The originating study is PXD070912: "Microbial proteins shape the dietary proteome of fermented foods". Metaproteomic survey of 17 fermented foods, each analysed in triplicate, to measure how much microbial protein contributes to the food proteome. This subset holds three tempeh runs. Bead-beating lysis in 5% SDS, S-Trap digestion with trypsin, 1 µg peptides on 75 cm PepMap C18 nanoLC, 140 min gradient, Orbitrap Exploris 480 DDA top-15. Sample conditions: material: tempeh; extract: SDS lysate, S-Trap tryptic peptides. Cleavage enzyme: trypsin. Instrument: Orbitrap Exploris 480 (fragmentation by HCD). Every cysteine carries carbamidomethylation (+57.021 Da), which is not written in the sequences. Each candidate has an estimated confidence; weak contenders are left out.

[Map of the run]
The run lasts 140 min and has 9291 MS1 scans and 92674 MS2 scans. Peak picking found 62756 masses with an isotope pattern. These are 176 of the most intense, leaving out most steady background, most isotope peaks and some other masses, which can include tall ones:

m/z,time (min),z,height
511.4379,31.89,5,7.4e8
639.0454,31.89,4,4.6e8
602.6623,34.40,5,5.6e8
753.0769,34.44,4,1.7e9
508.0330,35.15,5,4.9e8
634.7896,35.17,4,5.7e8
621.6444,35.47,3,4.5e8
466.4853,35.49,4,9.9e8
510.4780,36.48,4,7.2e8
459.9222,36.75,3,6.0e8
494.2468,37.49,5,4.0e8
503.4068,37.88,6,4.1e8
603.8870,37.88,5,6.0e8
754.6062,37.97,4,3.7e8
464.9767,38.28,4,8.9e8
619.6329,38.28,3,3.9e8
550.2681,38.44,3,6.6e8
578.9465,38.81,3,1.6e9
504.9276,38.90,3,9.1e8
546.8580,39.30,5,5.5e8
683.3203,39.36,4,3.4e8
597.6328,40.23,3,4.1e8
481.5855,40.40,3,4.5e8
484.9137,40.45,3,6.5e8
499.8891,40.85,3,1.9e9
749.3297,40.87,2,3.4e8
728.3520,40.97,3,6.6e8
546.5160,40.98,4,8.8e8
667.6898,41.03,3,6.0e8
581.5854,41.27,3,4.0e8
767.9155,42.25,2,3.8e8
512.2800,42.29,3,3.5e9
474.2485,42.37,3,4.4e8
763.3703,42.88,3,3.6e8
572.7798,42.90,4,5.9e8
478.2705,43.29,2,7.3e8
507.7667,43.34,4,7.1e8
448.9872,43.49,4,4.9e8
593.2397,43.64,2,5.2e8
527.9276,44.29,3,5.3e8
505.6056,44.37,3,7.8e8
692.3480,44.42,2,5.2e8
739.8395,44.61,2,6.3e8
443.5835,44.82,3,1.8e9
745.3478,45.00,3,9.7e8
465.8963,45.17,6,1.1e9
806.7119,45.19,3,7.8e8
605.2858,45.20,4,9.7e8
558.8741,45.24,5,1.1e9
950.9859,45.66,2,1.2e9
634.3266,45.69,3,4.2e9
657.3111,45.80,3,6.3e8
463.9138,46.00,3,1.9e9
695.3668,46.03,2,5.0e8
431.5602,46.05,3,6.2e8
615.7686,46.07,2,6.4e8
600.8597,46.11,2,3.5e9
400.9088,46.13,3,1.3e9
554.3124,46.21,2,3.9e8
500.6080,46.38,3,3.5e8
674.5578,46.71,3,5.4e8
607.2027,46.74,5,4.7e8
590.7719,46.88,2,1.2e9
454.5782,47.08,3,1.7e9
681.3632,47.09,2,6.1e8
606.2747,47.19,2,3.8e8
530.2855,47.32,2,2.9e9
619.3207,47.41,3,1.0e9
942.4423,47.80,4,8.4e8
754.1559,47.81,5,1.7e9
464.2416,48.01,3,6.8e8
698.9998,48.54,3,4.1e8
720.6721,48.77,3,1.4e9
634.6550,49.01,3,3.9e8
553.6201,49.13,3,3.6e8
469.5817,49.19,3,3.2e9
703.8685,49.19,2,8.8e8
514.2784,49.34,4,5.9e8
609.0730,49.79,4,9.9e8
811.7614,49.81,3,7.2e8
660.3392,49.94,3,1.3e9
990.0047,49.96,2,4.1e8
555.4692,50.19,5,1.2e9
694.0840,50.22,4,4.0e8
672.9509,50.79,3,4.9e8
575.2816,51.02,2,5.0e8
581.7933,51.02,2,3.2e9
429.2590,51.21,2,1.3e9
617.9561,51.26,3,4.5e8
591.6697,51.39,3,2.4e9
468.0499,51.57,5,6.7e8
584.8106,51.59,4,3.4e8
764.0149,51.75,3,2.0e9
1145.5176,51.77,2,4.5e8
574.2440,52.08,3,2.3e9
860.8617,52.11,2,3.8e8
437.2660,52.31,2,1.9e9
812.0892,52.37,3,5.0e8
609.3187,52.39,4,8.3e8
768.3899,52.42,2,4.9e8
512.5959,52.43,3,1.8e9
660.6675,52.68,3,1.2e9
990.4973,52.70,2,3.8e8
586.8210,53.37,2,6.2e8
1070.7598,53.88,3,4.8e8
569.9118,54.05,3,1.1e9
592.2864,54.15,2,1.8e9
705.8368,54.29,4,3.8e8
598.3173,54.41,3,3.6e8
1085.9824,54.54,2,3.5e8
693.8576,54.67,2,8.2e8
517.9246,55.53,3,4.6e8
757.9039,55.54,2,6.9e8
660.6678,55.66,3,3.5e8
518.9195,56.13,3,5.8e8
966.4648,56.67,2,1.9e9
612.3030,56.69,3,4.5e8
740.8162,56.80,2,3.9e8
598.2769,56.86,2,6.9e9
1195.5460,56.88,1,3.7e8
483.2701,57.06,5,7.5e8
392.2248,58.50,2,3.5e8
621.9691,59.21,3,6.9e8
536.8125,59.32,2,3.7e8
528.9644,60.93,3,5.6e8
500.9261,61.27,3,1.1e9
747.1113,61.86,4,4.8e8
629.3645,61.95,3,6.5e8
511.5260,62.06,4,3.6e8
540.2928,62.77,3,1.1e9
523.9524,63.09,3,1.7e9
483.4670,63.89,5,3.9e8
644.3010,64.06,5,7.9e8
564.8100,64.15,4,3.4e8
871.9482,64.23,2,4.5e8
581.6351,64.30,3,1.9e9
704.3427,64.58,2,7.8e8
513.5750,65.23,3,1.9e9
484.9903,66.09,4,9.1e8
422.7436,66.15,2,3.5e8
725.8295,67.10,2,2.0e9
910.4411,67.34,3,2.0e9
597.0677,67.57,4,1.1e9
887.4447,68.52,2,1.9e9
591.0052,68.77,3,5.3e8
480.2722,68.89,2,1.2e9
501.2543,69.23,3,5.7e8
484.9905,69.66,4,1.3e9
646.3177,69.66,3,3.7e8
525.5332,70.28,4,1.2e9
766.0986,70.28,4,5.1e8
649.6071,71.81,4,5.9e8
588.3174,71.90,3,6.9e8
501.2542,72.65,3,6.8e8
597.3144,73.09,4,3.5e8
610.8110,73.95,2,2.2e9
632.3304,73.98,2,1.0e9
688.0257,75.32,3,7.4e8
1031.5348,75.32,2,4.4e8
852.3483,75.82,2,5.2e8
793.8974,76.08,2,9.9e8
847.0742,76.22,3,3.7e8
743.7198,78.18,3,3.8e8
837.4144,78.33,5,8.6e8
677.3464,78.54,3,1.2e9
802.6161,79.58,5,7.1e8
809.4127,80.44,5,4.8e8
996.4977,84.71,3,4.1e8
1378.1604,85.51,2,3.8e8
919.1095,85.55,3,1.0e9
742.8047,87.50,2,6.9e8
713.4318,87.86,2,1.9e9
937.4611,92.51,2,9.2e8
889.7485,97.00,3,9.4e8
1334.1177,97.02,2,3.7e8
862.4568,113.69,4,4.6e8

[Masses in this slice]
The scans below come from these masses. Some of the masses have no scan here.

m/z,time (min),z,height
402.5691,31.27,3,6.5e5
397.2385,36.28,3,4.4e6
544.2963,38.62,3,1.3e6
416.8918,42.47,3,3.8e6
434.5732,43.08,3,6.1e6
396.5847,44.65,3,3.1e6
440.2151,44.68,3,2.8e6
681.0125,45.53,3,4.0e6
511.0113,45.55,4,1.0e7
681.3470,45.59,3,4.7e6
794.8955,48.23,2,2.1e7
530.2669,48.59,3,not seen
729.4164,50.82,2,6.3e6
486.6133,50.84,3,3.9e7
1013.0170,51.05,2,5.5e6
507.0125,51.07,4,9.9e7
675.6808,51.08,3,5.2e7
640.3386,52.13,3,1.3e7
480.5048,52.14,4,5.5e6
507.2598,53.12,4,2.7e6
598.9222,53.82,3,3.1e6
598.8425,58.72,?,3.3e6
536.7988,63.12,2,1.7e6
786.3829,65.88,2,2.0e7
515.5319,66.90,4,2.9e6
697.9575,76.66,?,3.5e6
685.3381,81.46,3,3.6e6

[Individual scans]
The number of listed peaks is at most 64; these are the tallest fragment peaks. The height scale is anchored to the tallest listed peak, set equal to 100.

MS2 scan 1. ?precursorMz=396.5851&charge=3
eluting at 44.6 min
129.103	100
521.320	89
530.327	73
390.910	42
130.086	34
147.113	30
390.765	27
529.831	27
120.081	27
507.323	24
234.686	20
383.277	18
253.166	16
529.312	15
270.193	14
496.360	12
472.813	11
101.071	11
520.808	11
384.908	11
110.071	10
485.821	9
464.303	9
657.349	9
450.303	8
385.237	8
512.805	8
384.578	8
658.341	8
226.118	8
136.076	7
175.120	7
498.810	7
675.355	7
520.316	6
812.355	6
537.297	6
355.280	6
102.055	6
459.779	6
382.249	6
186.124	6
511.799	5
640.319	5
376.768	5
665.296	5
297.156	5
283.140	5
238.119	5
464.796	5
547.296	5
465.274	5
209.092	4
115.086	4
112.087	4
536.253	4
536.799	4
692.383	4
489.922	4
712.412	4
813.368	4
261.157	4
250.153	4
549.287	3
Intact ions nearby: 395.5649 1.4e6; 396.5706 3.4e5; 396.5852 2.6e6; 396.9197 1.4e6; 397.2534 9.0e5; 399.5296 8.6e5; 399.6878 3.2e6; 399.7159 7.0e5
Best candidate: IRLLQRFNK (99%)
Labelled peaks: {"y1": 147.113, "y2": 261.157, "y5": 692.383, "y7++": 459.779, "b2": 270.193, "b3": 383.277, "b4": 496.360, "b6++": 390.765, "b7++": 464.303, "b8++": 521.320, "y1-H2O": 129.103, "y1-NH3": 130.086, "y4-NH3": 547.296, "y5-NH3": 675.355, "y8-NH3++": 529.312, "b2-NH3": 253.166, "b6-NH3++": 382.249, "b8-NH3++": 512.805, "a3": 355.280, "parent-NH3+++": 390.910, "immonium Q": 101.071, "immonium R-NH3": 112.087, "immonium F": 120.081}

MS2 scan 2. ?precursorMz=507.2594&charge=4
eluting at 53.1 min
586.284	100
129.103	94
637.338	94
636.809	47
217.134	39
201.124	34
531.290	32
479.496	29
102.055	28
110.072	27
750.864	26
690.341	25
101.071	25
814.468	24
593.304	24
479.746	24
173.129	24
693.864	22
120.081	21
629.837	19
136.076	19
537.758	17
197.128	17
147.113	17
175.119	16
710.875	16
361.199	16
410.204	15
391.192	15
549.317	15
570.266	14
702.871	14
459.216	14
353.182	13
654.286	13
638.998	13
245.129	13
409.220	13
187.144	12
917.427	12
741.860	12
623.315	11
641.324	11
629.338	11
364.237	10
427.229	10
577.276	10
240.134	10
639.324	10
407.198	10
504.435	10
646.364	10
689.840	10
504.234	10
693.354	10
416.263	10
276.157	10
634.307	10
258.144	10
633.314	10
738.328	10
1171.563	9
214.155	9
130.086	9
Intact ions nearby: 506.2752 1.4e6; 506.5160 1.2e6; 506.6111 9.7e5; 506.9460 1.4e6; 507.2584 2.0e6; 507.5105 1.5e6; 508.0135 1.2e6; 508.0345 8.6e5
Best candidate: QLQGVN[Deamidated]LTPCEKHIMEK (99%)
Labelled peaks: {"y1": 147.113, "y2": 276.157, "y3": 407.198, "y8++": 537.758, "y9": 1171.563, "y9++": 586.284, "y9+++": 391.192, "y10++": 636.809, "y11++": 693.354, "y12++": 750.864, "b4": 427.229, "b6": 641.324, "y1-H2O": 129.103, "y1-NH3": 130.086, "y2-H2O": 258.144, "y5-H2O": 639.324, "y9-H2O++": 577.276, "y12-H2O++": 741.860, "b3-NH3": 353.182, "b4-H2O": 409.220, "b4-NH3": 410.204, "b6-H2O": 623.315, "a1": 101.071, "a2": 214.155, "immonium E": 102.055, "immonium H": 110.072}

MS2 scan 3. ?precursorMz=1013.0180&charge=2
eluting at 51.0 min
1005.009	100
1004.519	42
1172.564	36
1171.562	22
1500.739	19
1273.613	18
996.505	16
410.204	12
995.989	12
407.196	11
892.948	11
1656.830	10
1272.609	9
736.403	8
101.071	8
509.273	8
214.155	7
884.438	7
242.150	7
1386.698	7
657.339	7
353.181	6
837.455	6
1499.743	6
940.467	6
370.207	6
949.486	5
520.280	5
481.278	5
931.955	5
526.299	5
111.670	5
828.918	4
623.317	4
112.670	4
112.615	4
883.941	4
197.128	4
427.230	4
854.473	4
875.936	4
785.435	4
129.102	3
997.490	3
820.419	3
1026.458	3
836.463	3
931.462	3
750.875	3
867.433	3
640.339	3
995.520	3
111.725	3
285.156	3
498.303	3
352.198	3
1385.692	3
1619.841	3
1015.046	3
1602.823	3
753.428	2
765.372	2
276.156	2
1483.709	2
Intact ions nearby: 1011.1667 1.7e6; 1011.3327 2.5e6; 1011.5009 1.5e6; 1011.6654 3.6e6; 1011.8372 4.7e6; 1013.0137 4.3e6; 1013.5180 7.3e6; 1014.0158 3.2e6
Against scan 2, this peptide measures about 0.99 Da lighter. The peaks in common include that scan's b4, y2, y3 and y9. Shifted by that mass: that scan's b6 to 640.339.
Best candidate: QLQGVNLTPCEKHIMEK (99%)
Labelled peaks: {"y2": 276.156, "y3": 407.196, "y4": 520.280, "y5": 657.339, "y6": 785.435, "y9": 1171.562, "y10": 1272.609, "y11": 1385.692, "y12": 1499.743, "b2": 242.150, "b3": 370.207, "b4": 427.230, "b5": 526.299, "b6": 640.339, "b7": 753.428, "b8": 854.473, "y1-H2O": 129.102, "y16-NH3++": 940.467, "b3-H2O": 352.198, "b3-NH3": 353.181, "b4-NH3": 410.204, "b5-NH3": 509.273, "b6-NH3": 623.317, "b7-NH3": 736.403, "b8-H2O": 836.463, "b8-NH3": 837.455, "a1": 101.071, "a2": 214.155, "a5": 498.303, "int(QGV)": 285.156, "int(PCEKHI)": 765.372}

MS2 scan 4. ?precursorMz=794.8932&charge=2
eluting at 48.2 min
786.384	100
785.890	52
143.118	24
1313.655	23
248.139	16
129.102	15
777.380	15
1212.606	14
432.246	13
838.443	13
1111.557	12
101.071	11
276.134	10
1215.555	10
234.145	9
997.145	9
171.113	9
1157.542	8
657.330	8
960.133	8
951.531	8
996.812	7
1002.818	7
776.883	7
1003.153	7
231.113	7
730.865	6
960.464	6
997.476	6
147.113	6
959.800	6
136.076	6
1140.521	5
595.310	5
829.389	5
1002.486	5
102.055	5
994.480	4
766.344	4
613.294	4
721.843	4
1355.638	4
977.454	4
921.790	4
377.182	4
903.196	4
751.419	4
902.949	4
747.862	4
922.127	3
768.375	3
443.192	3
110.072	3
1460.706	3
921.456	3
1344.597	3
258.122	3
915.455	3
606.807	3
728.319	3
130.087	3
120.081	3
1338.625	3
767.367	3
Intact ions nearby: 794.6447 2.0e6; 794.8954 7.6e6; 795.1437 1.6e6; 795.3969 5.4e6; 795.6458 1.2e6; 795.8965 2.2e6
Best candidate: QFTTCLSRYPTSK (99%)
Labelled peaks: {"y1": 147.113, "y2": 234.145, "y4": 432.246, "y5": 595.310, "y7": 838.443, "y8": 951.531, "y9": 1111.557, "y10": 1212.606, "y10++": 606.807, "y11": 1313.655, "y11++": 657.330, "y12++": 730.865, "b2": 276.134, "b3": 377.182, "b8": 994.480, "b9": 1157.542, "b11": 1355.638, "b12++": 721.843, "y1-H2O": 129.102, "y1-NH3": 130.087, "b2-H2O": 258.122, "b8-NH3": 977.454, "b9-NH3": 1140.521, "b11-NH3": 1338.625, "a1": 101.071, "a2": 248.139, "parent-H2O++": 785.890, "parent-NH3++": 786.384, "immonium F": 120.081, "immonium Y": 136.076}

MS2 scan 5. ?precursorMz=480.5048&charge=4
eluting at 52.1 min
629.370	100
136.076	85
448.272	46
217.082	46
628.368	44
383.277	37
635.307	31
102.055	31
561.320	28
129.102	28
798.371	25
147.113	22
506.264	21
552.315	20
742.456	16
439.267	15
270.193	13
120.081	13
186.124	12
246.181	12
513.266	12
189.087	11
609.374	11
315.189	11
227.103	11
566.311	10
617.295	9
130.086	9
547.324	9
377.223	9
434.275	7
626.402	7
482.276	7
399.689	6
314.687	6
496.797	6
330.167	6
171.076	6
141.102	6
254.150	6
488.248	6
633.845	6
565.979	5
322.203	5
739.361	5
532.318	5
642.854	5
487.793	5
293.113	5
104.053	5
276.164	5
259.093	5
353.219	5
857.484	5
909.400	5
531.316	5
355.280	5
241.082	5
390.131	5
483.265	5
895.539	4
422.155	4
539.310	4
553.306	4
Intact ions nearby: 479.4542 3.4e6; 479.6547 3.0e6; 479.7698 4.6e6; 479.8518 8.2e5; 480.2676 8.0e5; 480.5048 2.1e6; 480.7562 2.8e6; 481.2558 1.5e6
Best candidate: RLLPEKGTPEYEEMVK (99%)
Labelled peaks: {"y1": 147.113, "y2": 246.181, "y3": 377.223, "y4": 506.264, "y5": 635.307, "y6": 798.371, "y6++": 399.689, "b2": 270.193, "b3": 383.277, "b5": 609.374, "b8": 895.539, "b8++": 448.272, "b9++": 496.797, "b10++": 561.320, "b11++": 642.854, "y1-H2O": 129.102, "y1-NH3": 130.086, "y5-H2O": 617.295, "y7-H2O": 909.400, "b8-H2O++": 439.267, "b9-H2O++": 487.793, "b10-H2O++": 552.315, "b11-H2O++": 633.845, "a3": 355.280, "int(KG)": 186.124, "int(PE)": 227.103, "int(EE-H2O)": 241.082, "int(EE)": 259.093, "int(EY)": 293.113, "int(EEM)": 390.131, "int(EYE)": 422.155, "int(PEKGT)": 513.266, "immonium E": 102.055, "immonium M": 104.053, "immonium Y": 136.076}

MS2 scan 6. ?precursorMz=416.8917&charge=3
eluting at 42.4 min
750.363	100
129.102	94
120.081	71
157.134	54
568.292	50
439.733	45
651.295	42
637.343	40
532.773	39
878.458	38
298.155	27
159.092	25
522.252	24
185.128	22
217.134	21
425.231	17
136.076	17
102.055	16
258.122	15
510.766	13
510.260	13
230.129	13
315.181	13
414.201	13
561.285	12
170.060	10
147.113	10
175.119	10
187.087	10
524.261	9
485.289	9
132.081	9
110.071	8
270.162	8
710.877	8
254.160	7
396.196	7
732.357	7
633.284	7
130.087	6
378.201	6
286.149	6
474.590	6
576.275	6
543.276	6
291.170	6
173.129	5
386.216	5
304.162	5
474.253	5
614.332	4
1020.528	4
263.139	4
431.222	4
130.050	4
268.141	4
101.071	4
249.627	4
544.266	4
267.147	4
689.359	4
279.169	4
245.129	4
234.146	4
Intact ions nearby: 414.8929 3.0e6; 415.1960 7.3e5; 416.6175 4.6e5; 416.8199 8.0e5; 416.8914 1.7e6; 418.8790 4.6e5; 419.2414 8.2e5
Best candidate: LAWKVEGSSGSK (99%)
Labelled peaks: {"y1": 147.113, "y2": 234.146, "y3": 291.170, "y4": 378.201, "y6": 522.252, "y7": 651.295, "y8": 750.363, "y9": 878.458, "y9++": 439.733, "y10++": 532.773, "y11++": 568.292, "b2": 185.128, "y1-H2O": 129.102, "y1-NH3": 130.087, "y7-H2O": 633.284, "y8-H2O": 732.357, "y9-NH3++": 431.222, "y10-NH3++": 524.261, "a2": 157.134, "int(AW-CO)": 230.129, "int(AW)": 258.122, "int(WK)": 315.181, "int(AWK)": 386.216, "int(AWKV)": 485.289, "immonium E": 102.055, "immonium W": 159.092}

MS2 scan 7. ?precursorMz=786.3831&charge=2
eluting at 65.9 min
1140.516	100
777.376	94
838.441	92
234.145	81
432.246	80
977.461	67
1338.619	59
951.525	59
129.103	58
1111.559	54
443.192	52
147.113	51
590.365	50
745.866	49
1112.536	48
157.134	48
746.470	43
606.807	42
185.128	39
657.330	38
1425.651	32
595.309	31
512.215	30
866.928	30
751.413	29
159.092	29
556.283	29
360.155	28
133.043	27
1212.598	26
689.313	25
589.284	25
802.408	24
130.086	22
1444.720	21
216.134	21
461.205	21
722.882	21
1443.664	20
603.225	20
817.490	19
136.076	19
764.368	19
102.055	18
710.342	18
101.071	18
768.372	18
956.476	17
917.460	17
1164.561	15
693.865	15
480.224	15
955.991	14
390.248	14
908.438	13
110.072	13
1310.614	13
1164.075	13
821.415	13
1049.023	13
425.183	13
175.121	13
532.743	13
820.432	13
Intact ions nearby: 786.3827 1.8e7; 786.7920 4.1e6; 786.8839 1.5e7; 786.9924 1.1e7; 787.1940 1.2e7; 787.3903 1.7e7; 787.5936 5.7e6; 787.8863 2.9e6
Relative to scan 4, the neutral mass is about 17.02 Da lighter. Shared peaks include that scan's y4, y5, y7, y8, y9, y10, y10++ and y11++. Shifted by that mass: that scan's b3 to 360.155, b8 to 977.461, b9 to 1140.516, b11 to 1338.619.
Best candidate: [Gln->pyro-Glu]-QFTTCLSRYPTSK (99%)
Labelled peaks: {"y1": 147.113, "y2": 234.145, "y4": 432.246, "y5": 595.309, "y6": 751.413, "y7": 838.441, "y8": 951.525, "y9": 1111.559, "y9++": 556.283, "y10": 1212.598, "y10++": 606.807, "y11++": 657.330, "b3": 360.155, "b4": 461.205, "b8": 977.461, "b9": 1140.516, "b11": 1338.619, "b12": 1425.651, "y1-H2O": 129.103, "y1-NH3": 130.086, "y2-H2O": 216.134, "y7-H2O": 820.432, "y7-NH3": 821.415, "b4-H2O": 443.192, "b5-H2O": 603.225, "b8-H2O++": 480.224, "a11": 1310.614, "parent-H2O++": 777.376, "immonium Q": 101.071, "immonium C(cam)": 133.043, "immonium Y": 136.076}

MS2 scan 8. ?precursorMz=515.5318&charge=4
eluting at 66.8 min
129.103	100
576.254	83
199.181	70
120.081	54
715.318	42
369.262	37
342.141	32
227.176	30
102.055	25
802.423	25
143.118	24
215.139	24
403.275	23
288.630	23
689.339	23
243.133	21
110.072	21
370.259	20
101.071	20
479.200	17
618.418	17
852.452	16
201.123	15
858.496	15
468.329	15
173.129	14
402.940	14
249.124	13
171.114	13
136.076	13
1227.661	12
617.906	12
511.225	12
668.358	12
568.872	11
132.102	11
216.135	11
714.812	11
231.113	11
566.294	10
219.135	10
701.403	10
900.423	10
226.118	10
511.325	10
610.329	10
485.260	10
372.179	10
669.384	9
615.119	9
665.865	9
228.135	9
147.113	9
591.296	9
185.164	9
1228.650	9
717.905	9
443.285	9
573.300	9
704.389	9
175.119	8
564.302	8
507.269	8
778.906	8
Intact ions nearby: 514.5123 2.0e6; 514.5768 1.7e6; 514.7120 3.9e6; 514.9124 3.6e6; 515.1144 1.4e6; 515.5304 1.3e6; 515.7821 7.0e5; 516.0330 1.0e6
Best candidate: ILEFNSKPNTLLLPHHAD (99%)
Labelled peaks: {"y3": 342.141, "y4": 479.200, "y5": 576.254, "y5++": 288.630, "y6": 689.339, "y7": 802.423, "y11": 1227.661, "y15++": 852.452, "b2": 227.176, "a2": 199.181, "int(PHH)": 372.179, "int(LPHH)": 485.260, "immonium E": 102.055, "immonium H": 110.072, "immonium F": 120.081}

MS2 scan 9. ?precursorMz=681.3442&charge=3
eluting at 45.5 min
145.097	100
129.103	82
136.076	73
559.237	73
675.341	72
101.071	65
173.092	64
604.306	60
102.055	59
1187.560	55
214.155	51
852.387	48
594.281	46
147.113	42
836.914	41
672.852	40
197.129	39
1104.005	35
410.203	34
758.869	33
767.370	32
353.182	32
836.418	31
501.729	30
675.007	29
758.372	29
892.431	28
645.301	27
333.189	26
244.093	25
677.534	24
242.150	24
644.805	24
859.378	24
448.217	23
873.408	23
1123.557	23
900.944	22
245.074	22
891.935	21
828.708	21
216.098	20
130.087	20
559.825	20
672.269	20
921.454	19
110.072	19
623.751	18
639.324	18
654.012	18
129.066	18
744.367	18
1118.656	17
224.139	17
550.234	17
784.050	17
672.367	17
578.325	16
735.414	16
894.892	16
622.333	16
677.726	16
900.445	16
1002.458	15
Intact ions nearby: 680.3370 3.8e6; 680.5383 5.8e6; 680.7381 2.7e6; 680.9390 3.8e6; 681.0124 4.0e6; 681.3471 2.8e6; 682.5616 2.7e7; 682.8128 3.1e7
Best candidate: QLQGVNLTPCEKHIM[Oxidation]EK at M+1 (85%); or another sequence or form (15%)
Labelled peaks: {"y1": 147.113, "y9": 1187.560, "y9++": 594.281, "y10++": 644.805, "y12++": 758.372, "y14++": 836.418, "y15++": 900.445, "b2": 242.150, "y1-H2O": 129.103, "y1-NH3": 130.087, "y9-CH4SO": 1123.557, "y15-NH3++": 891.935, "b2-H2O": 224.139, "b3-NH3": 353.182, "b4-NH3": 410.203, "b6-H2O": 622.333, "b7-H2O": 735.414, "b13-H2O++": 744.367, "a1": 101.071, "a2": 214.155, "parent-H2O+++": 675.007, "parent-NH3+++": 675.341, "immonium E": 102.055, "immonium H": 110.072, "y10++ isotope": 645.301, "y12++ isotope": 758.869, "y14++ isotope": 836.914, "y15-NH3++ isotope": 892.431, "y15++ isotope": 900.944}

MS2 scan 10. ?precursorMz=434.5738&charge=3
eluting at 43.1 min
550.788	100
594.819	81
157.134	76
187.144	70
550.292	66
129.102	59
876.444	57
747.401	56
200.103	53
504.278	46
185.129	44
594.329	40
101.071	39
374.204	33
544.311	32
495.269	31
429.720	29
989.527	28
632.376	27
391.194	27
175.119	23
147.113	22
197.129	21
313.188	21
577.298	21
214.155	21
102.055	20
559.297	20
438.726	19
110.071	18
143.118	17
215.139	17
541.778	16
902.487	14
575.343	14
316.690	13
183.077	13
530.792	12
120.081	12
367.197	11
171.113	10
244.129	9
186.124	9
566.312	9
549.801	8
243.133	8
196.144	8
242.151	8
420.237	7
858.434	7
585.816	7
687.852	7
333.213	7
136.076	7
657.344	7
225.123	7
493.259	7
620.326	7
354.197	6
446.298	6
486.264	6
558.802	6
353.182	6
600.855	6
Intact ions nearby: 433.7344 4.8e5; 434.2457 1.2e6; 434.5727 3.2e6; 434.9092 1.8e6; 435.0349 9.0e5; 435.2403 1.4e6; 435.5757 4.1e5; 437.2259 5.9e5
Best candidate: LAQIEN[Deamidated]KLSER (99%)
Labelled peaks: {"y1": 175.119, "y3": 391.194, "y4": 504.278, "y5": 632.376, "y5++": 316.690, "y6": 747.401, "y6++": 374.204, "y7": 876.444, "y7++": 438.726, "y8": 989.527, "y8++": 495.269, "y9++": 559.297, "y10++": 594.819, "b2": 185.129, "b3": 313.188, "y4-H2O": 486.264, "y4-NH3++": 244.129, "y7-H2O": 858.434, "y7-H2O++": 429.720, "y9-H2O++": 550.292, "y9-NH3++": 550.788, "y10-H2O++": 585.816, "a2": 157.134, "int(AQ)": 200.103, "int(QI-CO)": 214.155, "int(IE-CO)": 215.139, "int(IE-H2O)": 225.123, "int(QI)": 242.151, "int(IE)": 243.133, "immonium Q": 101.071, "immonium E": 102.055}

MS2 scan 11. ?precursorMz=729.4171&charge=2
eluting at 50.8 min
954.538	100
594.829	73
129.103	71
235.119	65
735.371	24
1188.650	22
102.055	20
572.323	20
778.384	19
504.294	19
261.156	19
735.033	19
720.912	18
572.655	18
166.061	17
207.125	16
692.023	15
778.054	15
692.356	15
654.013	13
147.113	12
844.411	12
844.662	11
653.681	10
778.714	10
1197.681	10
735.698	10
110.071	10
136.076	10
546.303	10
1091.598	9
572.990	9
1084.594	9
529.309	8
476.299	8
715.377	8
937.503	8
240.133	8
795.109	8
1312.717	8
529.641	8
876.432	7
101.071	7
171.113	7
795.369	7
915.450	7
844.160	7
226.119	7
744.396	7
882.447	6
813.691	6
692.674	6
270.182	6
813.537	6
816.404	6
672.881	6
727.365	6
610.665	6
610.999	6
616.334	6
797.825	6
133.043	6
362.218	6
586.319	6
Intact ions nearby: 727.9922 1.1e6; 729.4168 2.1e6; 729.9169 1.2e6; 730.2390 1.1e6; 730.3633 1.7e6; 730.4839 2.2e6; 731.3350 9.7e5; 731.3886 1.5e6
Best candidate: LGVPHPLQQNLNK (99%)
Labelled peaks: {"y1": 147.113, "y2": 261.156, "y6": 744.396, "y8": 954.538, "y9": 1091.598, "y9++": 546.303, "y10": 1188.650, "y10++": 594.829, "b2": 171.113, "b3": 270.182, "b5": 504.294, "b10": 1084.594, "b11": 1197.681, "y1-H2O": 129.103, "y8-NH3": 937.503, "y10-NH3++": 586.319, "a5": 476.299, "immonium Q": 101.071, "immonium H": 110.071}

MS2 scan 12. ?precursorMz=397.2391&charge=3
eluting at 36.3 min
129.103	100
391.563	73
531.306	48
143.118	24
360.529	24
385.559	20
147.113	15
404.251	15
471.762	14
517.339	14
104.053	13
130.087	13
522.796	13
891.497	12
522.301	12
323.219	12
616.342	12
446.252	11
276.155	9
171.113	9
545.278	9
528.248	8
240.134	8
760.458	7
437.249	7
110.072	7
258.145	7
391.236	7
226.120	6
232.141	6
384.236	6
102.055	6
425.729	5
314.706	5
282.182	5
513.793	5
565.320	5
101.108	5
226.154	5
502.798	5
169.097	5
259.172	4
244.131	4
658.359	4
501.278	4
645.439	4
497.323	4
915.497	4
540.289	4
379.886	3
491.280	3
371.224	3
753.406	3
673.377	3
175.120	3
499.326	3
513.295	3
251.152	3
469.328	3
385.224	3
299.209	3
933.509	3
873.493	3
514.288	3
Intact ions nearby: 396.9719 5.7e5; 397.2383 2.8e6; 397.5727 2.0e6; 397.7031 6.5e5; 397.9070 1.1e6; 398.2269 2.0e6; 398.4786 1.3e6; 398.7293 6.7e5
Best candidate: KGIMDKIKEK (99%)
Labelled peaks: {"y1": 147.113, "y2": 276.155, "y3": 404.251, "y4": 517.339, "y4++": 259.172, "y5": 645.439, "y5++": 323.219, "y6": 760.458, "y7": 891.497, "y7++": 446.252, "y8++": 502.798, "y9++": 531.306, "b3": 299.209, "b5": 545.278, "b6": 673.377, "b9++": 522.301, "y1-H2O": 129.103, "y1-NH3": 130.087, "y2-H2O": 258.145, "y4-H2O": 499.326, "y5-NH3++": 314.706, "y7-H2O": 873.493, "y7-H2O++": 437.249, "y9-NH3++": 522.796, "b2-NH3": 169.097, "b3-NH3": 282.182, "b5-NH3": 528.248, "b7-NH3++": 385.224, "b9-H2O++": 513.295, "b9-NH3++": 513.793, "a1": 101.108, "parent-H2O+++": 391.236, "parent-NH3+++": 391.563, "int(GI-CO)": 143.118, "int(GI)": 171.113, "int(DK)": 244.131, "immonium E": 102.055, "immonium M": 104.053}
Further peaks fit a co-eluting peptide: RGVAIKDPSTPHGVR [z=4] - y1 175.120, b4 384.236, b5 497.323, y5 565.320, y7 753.406

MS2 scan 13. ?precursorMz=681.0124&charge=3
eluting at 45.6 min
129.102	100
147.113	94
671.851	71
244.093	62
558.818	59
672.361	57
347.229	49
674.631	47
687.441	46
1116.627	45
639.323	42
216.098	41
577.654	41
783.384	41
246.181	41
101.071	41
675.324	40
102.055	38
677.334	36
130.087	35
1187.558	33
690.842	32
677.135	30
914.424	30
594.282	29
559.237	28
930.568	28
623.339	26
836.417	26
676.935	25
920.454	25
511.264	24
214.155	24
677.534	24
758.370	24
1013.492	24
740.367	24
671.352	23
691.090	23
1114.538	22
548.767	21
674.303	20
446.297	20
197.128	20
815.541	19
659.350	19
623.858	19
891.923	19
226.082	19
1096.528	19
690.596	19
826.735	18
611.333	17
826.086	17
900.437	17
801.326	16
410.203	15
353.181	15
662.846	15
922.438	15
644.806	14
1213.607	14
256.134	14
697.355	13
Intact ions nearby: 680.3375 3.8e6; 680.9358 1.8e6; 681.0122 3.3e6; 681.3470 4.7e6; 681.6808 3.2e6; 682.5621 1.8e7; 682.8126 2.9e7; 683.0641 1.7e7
Best candidate: QLQGVNLTPCEKHIM[Oxidation]EK (90%)
Labelled peaks: {"y1": 147.113, "y9": 1187.558, "y9++": 594.282, "y10++": 644.806, "y12++": 758.370, "y14++": 836.417, "y15++": 900.437, "y1-H2O": 129.102, "y1-NH3": 130.087, "y15-NH3++": 891.923, "b3-NH3": 353.181, "b4-NH3": 410.203, "a1": 101.071, "a2": 214.155, "immonium E": 102.055}

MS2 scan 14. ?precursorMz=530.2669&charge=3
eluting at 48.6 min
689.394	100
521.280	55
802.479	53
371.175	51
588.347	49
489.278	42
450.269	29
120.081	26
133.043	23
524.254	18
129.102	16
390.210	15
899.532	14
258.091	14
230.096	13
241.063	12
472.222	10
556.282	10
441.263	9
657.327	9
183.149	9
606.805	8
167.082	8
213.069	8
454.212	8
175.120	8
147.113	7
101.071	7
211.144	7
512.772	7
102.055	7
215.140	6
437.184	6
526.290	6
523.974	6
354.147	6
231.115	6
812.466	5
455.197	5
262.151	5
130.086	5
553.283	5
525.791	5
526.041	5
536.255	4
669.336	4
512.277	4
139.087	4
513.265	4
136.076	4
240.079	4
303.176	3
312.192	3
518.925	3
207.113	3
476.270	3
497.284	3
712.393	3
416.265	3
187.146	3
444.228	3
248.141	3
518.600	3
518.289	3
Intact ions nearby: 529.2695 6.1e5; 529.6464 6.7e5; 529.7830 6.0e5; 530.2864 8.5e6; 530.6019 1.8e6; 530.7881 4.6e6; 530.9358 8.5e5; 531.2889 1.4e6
The same neutral mass as scan 4, at another charge and at about the same time. The peaks in common include that scan's y1, y10++ and y11++.
Best candidate: QFTTCLSRYPTSK (90%)
Labelled peaks: {"y1": 147.113, "y8++": 476.270, "y9++": 556.282, "y10++": 606.805, "y11++": 657.327, "y1-H2O": 129.102, "y1-NH3": 130.086, "a1": 101.071, "a2": 248.141, "immonium F": 120.081, "immonium C(cam)": 133.043, "immonium Y": 136.076}
Further peaks fit a co-eluting peptide: CPLTVVQSR [z=2] - y1 175.120, b2 258.091, y2 262.151, b3 371.175, y3 390.210, b4 472.222, y4 489.278, y5 588.347, y6 689.394, y7 802.479, y8 899.532

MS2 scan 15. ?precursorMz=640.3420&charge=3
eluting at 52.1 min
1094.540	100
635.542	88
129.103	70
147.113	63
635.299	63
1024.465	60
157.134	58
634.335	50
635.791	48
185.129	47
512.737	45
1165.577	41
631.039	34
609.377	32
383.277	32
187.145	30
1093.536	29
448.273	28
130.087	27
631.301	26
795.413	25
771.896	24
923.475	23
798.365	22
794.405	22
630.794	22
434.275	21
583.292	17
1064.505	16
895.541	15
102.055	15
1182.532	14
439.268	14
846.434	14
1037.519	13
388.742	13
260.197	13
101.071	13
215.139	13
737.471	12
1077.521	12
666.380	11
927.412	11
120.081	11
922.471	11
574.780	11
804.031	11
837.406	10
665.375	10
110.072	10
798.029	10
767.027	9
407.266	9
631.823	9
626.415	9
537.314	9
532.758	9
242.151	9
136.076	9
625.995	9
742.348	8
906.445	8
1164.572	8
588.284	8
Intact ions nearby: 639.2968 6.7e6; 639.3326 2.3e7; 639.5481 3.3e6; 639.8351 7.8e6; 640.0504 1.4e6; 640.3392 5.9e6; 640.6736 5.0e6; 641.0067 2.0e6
The same neutral mass as scan 5, in a different charge state and at about the same time. Recurring here: that scan's b3, b5, b8, b8++, y1, y5 and y6.
Best candidate: RLLPEKGTPEYEEMVK (90%)
Labelled peaks: {"y1": 147.113, "y5": 635.299, "y6": 798.365, "y7": 927.412, "y8": 1024.465, "y8++": 512.737, "y10": 1182.532, "b3": 383.277, "b5": 609.377, "b6": 737.471, "b8": 895.541, "b8++": 448.273, "b13++": 771.896, "b14++": 837.406, "y1-H2O": 129.103, "y1-NH3": 130.087, "b7-H2O++": 388.742, "b8-H2O++": 439.268, "parent-H2O+++": 634.335, "immonium E": 102.055, "immonium Y": 136.076}

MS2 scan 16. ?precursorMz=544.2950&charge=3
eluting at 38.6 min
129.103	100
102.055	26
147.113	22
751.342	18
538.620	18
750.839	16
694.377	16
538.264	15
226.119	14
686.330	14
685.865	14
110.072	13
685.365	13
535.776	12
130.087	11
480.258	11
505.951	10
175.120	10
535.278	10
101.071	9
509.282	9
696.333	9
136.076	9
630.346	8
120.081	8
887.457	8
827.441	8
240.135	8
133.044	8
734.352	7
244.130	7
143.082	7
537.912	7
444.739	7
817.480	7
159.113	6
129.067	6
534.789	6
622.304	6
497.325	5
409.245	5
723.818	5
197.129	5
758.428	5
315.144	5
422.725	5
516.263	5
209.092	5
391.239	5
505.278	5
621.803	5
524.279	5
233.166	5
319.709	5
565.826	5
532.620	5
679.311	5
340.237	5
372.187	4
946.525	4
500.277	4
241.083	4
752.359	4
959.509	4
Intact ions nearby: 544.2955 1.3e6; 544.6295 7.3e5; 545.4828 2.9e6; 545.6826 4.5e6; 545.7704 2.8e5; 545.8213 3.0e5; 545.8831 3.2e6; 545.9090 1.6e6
Best candidate: DKQELAETQKELAK (99%)
Labelled peaks: {"y1": 147.113, "y7": 817.480, "y7++": 409.245, "y8": 946.525, "y9++": 509.282, "y10++": 565.826, "y11++": 630.346, "y12++": 694.377, "y13++": 758.428, "y13+++": 505.951, "b2": 244.130, "b3": 372.187, "y1-H2O": 129.103, "y1-NH3": 130.087, "y9-H2O++": 500.277, "y12-H2O++": 685.365, "y12-NH3++": 685.865, "b2-H2O": 226.119, "parent-NH3+++": 538.620, "immonium Q": 101.071, "immonium E": 102.055}

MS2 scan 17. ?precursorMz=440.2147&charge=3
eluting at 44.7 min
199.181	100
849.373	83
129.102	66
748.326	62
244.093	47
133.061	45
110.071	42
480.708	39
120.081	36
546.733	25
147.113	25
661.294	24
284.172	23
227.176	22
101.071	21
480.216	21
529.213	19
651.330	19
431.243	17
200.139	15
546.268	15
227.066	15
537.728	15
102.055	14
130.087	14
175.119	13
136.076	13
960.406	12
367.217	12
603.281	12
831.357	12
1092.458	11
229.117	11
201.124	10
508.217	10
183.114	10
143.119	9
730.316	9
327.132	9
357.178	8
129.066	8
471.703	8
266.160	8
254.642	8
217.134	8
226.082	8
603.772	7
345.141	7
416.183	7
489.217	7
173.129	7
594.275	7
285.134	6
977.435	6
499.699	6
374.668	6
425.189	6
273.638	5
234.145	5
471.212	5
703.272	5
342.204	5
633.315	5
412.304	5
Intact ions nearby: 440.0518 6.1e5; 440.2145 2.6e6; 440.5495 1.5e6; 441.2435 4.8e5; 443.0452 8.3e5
Best candidate: LLDQTSDDFHK (99%)
Labelled peaks: {"y1": 147.113, "y2": 284.172, "y3": 431.243, "y4": 546.268, "y4++": 273.638, "y5": 661.294, "y6": 748.326, "y6++": 374.668, "y7": 849.373, "y7++": 425.189, "y8": 977.435, "y8++": 489.217, "y9": 1092.458, "y9++": 546.733, "y10++": 603.281, "b2": 227.176, "b3": 342.204, "y1-H2O": 129.102, "y1-NH3": 130.087, "y2-H2O": 266.160, "y6-H2O": 730.316, "y7-H2O": 831.357, "y7-H2O++": 416.183, "y8-NH3": 960.406, "y8-H2O++": 480.216, "y8-NH3++": 480.708, "y9-H2O++": 537.728, "y10-H2O++": 594.275, "a2": 199.181, "int(LD-CO)": 201.124, "int(LD)": 229.117, "int(DQ)": 244.093, "int(FH)": 285.134, "int(DQT-H2O)": 327.132, "int(DQT)": 345.141, "int(LDQ)": 357.178, "immonium Q": 101.071, "immonium H": 110.071, "immonium F": 120.081}

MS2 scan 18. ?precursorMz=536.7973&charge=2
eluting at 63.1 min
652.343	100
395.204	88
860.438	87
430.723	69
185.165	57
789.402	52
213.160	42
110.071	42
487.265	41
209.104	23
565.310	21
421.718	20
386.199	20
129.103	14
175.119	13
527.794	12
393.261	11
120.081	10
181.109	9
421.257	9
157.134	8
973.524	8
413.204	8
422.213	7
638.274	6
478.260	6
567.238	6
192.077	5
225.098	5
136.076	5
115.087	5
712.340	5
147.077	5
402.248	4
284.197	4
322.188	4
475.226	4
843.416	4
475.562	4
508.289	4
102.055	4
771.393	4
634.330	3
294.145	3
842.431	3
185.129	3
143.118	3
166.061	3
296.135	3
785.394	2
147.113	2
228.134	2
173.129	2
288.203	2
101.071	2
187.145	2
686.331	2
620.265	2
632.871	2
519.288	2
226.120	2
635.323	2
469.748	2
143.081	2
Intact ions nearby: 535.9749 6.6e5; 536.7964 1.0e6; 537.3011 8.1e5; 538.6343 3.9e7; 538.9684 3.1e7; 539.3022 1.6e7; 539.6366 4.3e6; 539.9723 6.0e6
Best candidate: VLAHSYNLR (99%)
Labelled peaks: {"y1": 175.119, "y2": 288.203, "y3": 402.248, "y4": 565.310, "y5": 652.343, "y6": 789.402, "y6++": 395.204, "y7": 860.438, "y7++": 430.723, "y8": 973.524, "y8++": 487.265, "b2": 213.160, "b3": 284.197, "b4": 421.257, "b5": 508.289, "b7": 785.394, "y5-H2O": 634.330, "y6-H2O": 771.393, "y6-H2O++": 386.199, "y7-H2O": 842.431, "y7-NH3": 843.416, "y7-H2O++": 421.718, "y7-NH3++": 422.213, "y8-H2O++": 478.260, "a2": 185.165, "a4": 393.261, "parent-H2O++": 527.794, "int(LA-CO)": 157.134, "int(AH-CO)": 181.109, "int(LA)": 185.129, "int(AH)": 209.104, "int(HS)": 225.098, "int(NL)": 228.134, "int(AHS)": 296.135, "int(LAH)": 322.188, "immonium H": 110.071, "immonium Y": 136.076}

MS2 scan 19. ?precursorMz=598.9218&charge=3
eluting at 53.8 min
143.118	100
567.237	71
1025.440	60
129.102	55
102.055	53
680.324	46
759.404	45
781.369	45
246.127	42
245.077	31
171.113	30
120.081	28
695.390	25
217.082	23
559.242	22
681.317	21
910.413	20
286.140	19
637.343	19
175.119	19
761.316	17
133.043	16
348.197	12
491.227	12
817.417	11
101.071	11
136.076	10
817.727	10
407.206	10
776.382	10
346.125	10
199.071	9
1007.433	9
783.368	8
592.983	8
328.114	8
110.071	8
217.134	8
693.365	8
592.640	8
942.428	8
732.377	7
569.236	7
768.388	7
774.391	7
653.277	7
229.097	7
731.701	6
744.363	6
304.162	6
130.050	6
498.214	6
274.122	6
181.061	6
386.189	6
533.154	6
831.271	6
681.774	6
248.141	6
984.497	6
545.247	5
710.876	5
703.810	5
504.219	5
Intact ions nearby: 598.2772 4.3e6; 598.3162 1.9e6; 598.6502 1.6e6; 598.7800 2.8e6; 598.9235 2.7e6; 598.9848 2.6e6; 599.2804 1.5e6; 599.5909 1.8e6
Best candidate: CLDTTDFCYKPCKS (80%); or another sequence or form (20%)
Labelled peaks: {"y4": 491.227, "y7": 942.428, "y8++": 545.247, "y10++": 653.277, "y11++": 703.810, "y12++": 761.316, "b2": 274.122, "a1": 133.043, "a2": 246.127, "immonium F": 120.081, "immonium Y": 136.076}

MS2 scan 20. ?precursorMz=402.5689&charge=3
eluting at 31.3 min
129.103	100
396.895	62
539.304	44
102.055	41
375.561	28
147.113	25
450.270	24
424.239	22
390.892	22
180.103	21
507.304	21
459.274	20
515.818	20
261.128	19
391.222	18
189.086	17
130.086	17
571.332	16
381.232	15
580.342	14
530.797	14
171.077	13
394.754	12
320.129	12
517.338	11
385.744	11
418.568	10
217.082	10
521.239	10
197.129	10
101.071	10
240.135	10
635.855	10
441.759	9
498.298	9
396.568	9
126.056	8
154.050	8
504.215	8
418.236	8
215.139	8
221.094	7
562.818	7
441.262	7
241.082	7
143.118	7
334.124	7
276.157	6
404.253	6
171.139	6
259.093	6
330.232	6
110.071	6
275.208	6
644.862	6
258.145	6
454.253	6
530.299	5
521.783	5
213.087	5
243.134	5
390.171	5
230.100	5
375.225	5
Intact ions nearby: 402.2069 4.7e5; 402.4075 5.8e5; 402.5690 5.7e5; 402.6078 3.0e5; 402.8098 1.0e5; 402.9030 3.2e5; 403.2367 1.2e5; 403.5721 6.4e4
Relative to scan 12, the neutral mass is about 15.99 Da heavier. Shared peaks include that scan's y1, y2, y3 and y4. Shifted by that mass, divided by the ion's charge: scan 12's b9++ to 530.299, y7++ to 454.253, y9++ to 539.304.
Best candidate: KGIM[Oxidation]DKIKEK (99%)
Labelled peaks: {"y1": 147.113, "y2": 276.157, "y3": 404.253, "y4": 517.338, "y7++": 454.253, "y9++": 539.304, "b9++": 530.299, "y1-H2O": 129.103, "y1-NH3": 130.086, "y2-H2O": 258.145, "y9-CH4SO++": 507.304, "y9-NH3++": 530.797, "b9-NH3++": 521.783, "parent-H2O+++": 396.568, "parent-NH3+++": 396.895, "immonium E": 102.055}

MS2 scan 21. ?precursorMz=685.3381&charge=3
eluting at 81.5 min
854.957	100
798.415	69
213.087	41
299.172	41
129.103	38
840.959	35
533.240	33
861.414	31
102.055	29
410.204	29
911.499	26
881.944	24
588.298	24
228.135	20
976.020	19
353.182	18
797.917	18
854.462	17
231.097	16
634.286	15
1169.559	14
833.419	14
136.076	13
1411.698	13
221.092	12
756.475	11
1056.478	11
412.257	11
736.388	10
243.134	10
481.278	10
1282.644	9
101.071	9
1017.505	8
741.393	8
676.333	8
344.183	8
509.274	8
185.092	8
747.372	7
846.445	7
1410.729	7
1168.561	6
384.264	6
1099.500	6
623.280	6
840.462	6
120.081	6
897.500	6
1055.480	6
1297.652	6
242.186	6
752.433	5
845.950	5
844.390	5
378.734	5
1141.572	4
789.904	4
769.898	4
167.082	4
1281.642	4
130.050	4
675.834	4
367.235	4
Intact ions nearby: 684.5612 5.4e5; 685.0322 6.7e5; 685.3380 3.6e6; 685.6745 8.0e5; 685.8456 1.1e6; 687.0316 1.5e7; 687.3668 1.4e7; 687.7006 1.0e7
Best candidate: YGAPPNYDVVNKLFDEGR (70%); or another sequence or form (30%)
Labelled peaks: {"y5": 623.280, "y14++": 833.419, "y15++": 881.944, "y15+++": 588.298, "b2": 221.092, "b14++": 789.904, "y7-H2O": 846.445, "immonium E": 102.055, "immonium F": 120.081, "immonium Y": 136.076}

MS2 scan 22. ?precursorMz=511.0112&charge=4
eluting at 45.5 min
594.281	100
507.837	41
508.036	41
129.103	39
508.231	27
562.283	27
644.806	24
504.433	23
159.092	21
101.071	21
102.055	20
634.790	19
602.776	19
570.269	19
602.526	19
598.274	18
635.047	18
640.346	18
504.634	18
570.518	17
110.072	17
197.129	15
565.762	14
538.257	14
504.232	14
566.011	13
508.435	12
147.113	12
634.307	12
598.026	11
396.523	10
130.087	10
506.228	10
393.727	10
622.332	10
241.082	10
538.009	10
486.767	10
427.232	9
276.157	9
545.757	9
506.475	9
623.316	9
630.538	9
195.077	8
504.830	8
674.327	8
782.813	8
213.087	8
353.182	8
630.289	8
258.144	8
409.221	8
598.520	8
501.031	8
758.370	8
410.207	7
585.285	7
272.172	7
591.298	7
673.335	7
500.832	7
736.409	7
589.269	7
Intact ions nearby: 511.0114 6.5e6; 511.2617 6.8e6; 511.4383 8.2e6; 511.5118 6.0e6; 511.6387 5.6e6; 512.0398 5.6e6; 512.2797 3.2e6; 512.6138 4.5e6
Same neutral mass as scan 13, at another charge and at about the same time. Recurring here: scan 13's y1, y9++, y10++ and y12++.
Best candidate: QLQGVNLTPCEKHIM[Oxidation]EK (99%)
Labelled peaks: {"y1": 147.113, "y2": 276.157, "y5": 673.335, "y8++": 545.757, "y9++": 594.281, "y9+++": 396.523, "y10++": 644.806, "y12++": 758.370, "b4": 427.232, "b6": 640.346, "y1-H2O": 129.103, "y1-NH3": 130.087, "y2-H2O": 258.144, "y9-CH4SO++": 562.283, "b3-NH3": 353.182, "b4-H2O": 409.221, "b4-NH3": 410.207, "b6-H2O": 622.332, "b6-NH3": 623.316, "b7-NH3": 736.409, "a1": 101.071, "immonium E": 102.055, "immonium H": 110.072}

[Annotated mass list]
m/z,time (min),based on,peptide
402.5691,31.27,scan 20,KGIM[Oxidation]DKIKEK
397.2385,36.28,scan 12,KGIMDKIKEK
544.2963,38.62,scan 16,DKQELAETQKELAK
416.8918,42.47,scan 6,LAWKVEGSSGSK
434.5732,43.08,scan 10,LAQIEN[Deamidated]KLSER
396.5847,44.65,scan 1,IRLLQRFNK
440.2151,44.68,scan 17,LLDQTSDDFHK
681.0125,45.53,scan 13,QLQGVNLTPCEKHIM[Oxidation]EK
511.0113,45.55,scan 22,QLQGVNLTPCEKHIM[Oxidation]EK
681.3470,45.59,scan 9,QLQGVNLTPCEKHIM[Oxidation]EK at M+1
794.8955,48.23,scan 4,QFTTCLSRYPTSK
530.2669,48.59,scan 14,QFTTCLSRYPTSK
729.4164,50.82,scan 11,LGVPHPLQQNLNK
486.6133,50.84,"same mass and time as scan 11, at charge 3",LGVPHPLQQNLNK
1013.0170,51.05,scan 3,QLQGVNLTPCEKHIMEK
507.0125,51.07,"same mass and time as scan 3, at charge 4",QLQGVNLTPCEKHIMEK
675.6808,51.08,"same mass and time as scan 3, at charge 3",QLQGVNLTPCEKHIMEK
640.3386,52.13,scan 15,RLLPEKGTPEYEEMVK
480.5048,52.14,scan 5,RLLPEKGTPEYEEMVK
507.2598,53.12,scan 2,QLQGVN[Deamidated]LTPCEKHIMEK
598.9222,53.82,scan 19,CLDTTDFCYKPCKS (uncertain)
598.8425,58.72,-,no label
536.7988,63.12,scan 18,VLAHSYNLR
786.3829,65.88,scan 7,[Gln->pyro-Glu]-QFTTCLSRYPTSK
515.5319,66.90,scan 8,ILEFNSKPNTLLLPHHAD
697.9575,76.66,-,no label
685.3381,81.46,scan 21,YGAPPNYDVVNKLFDEGR (uncertain)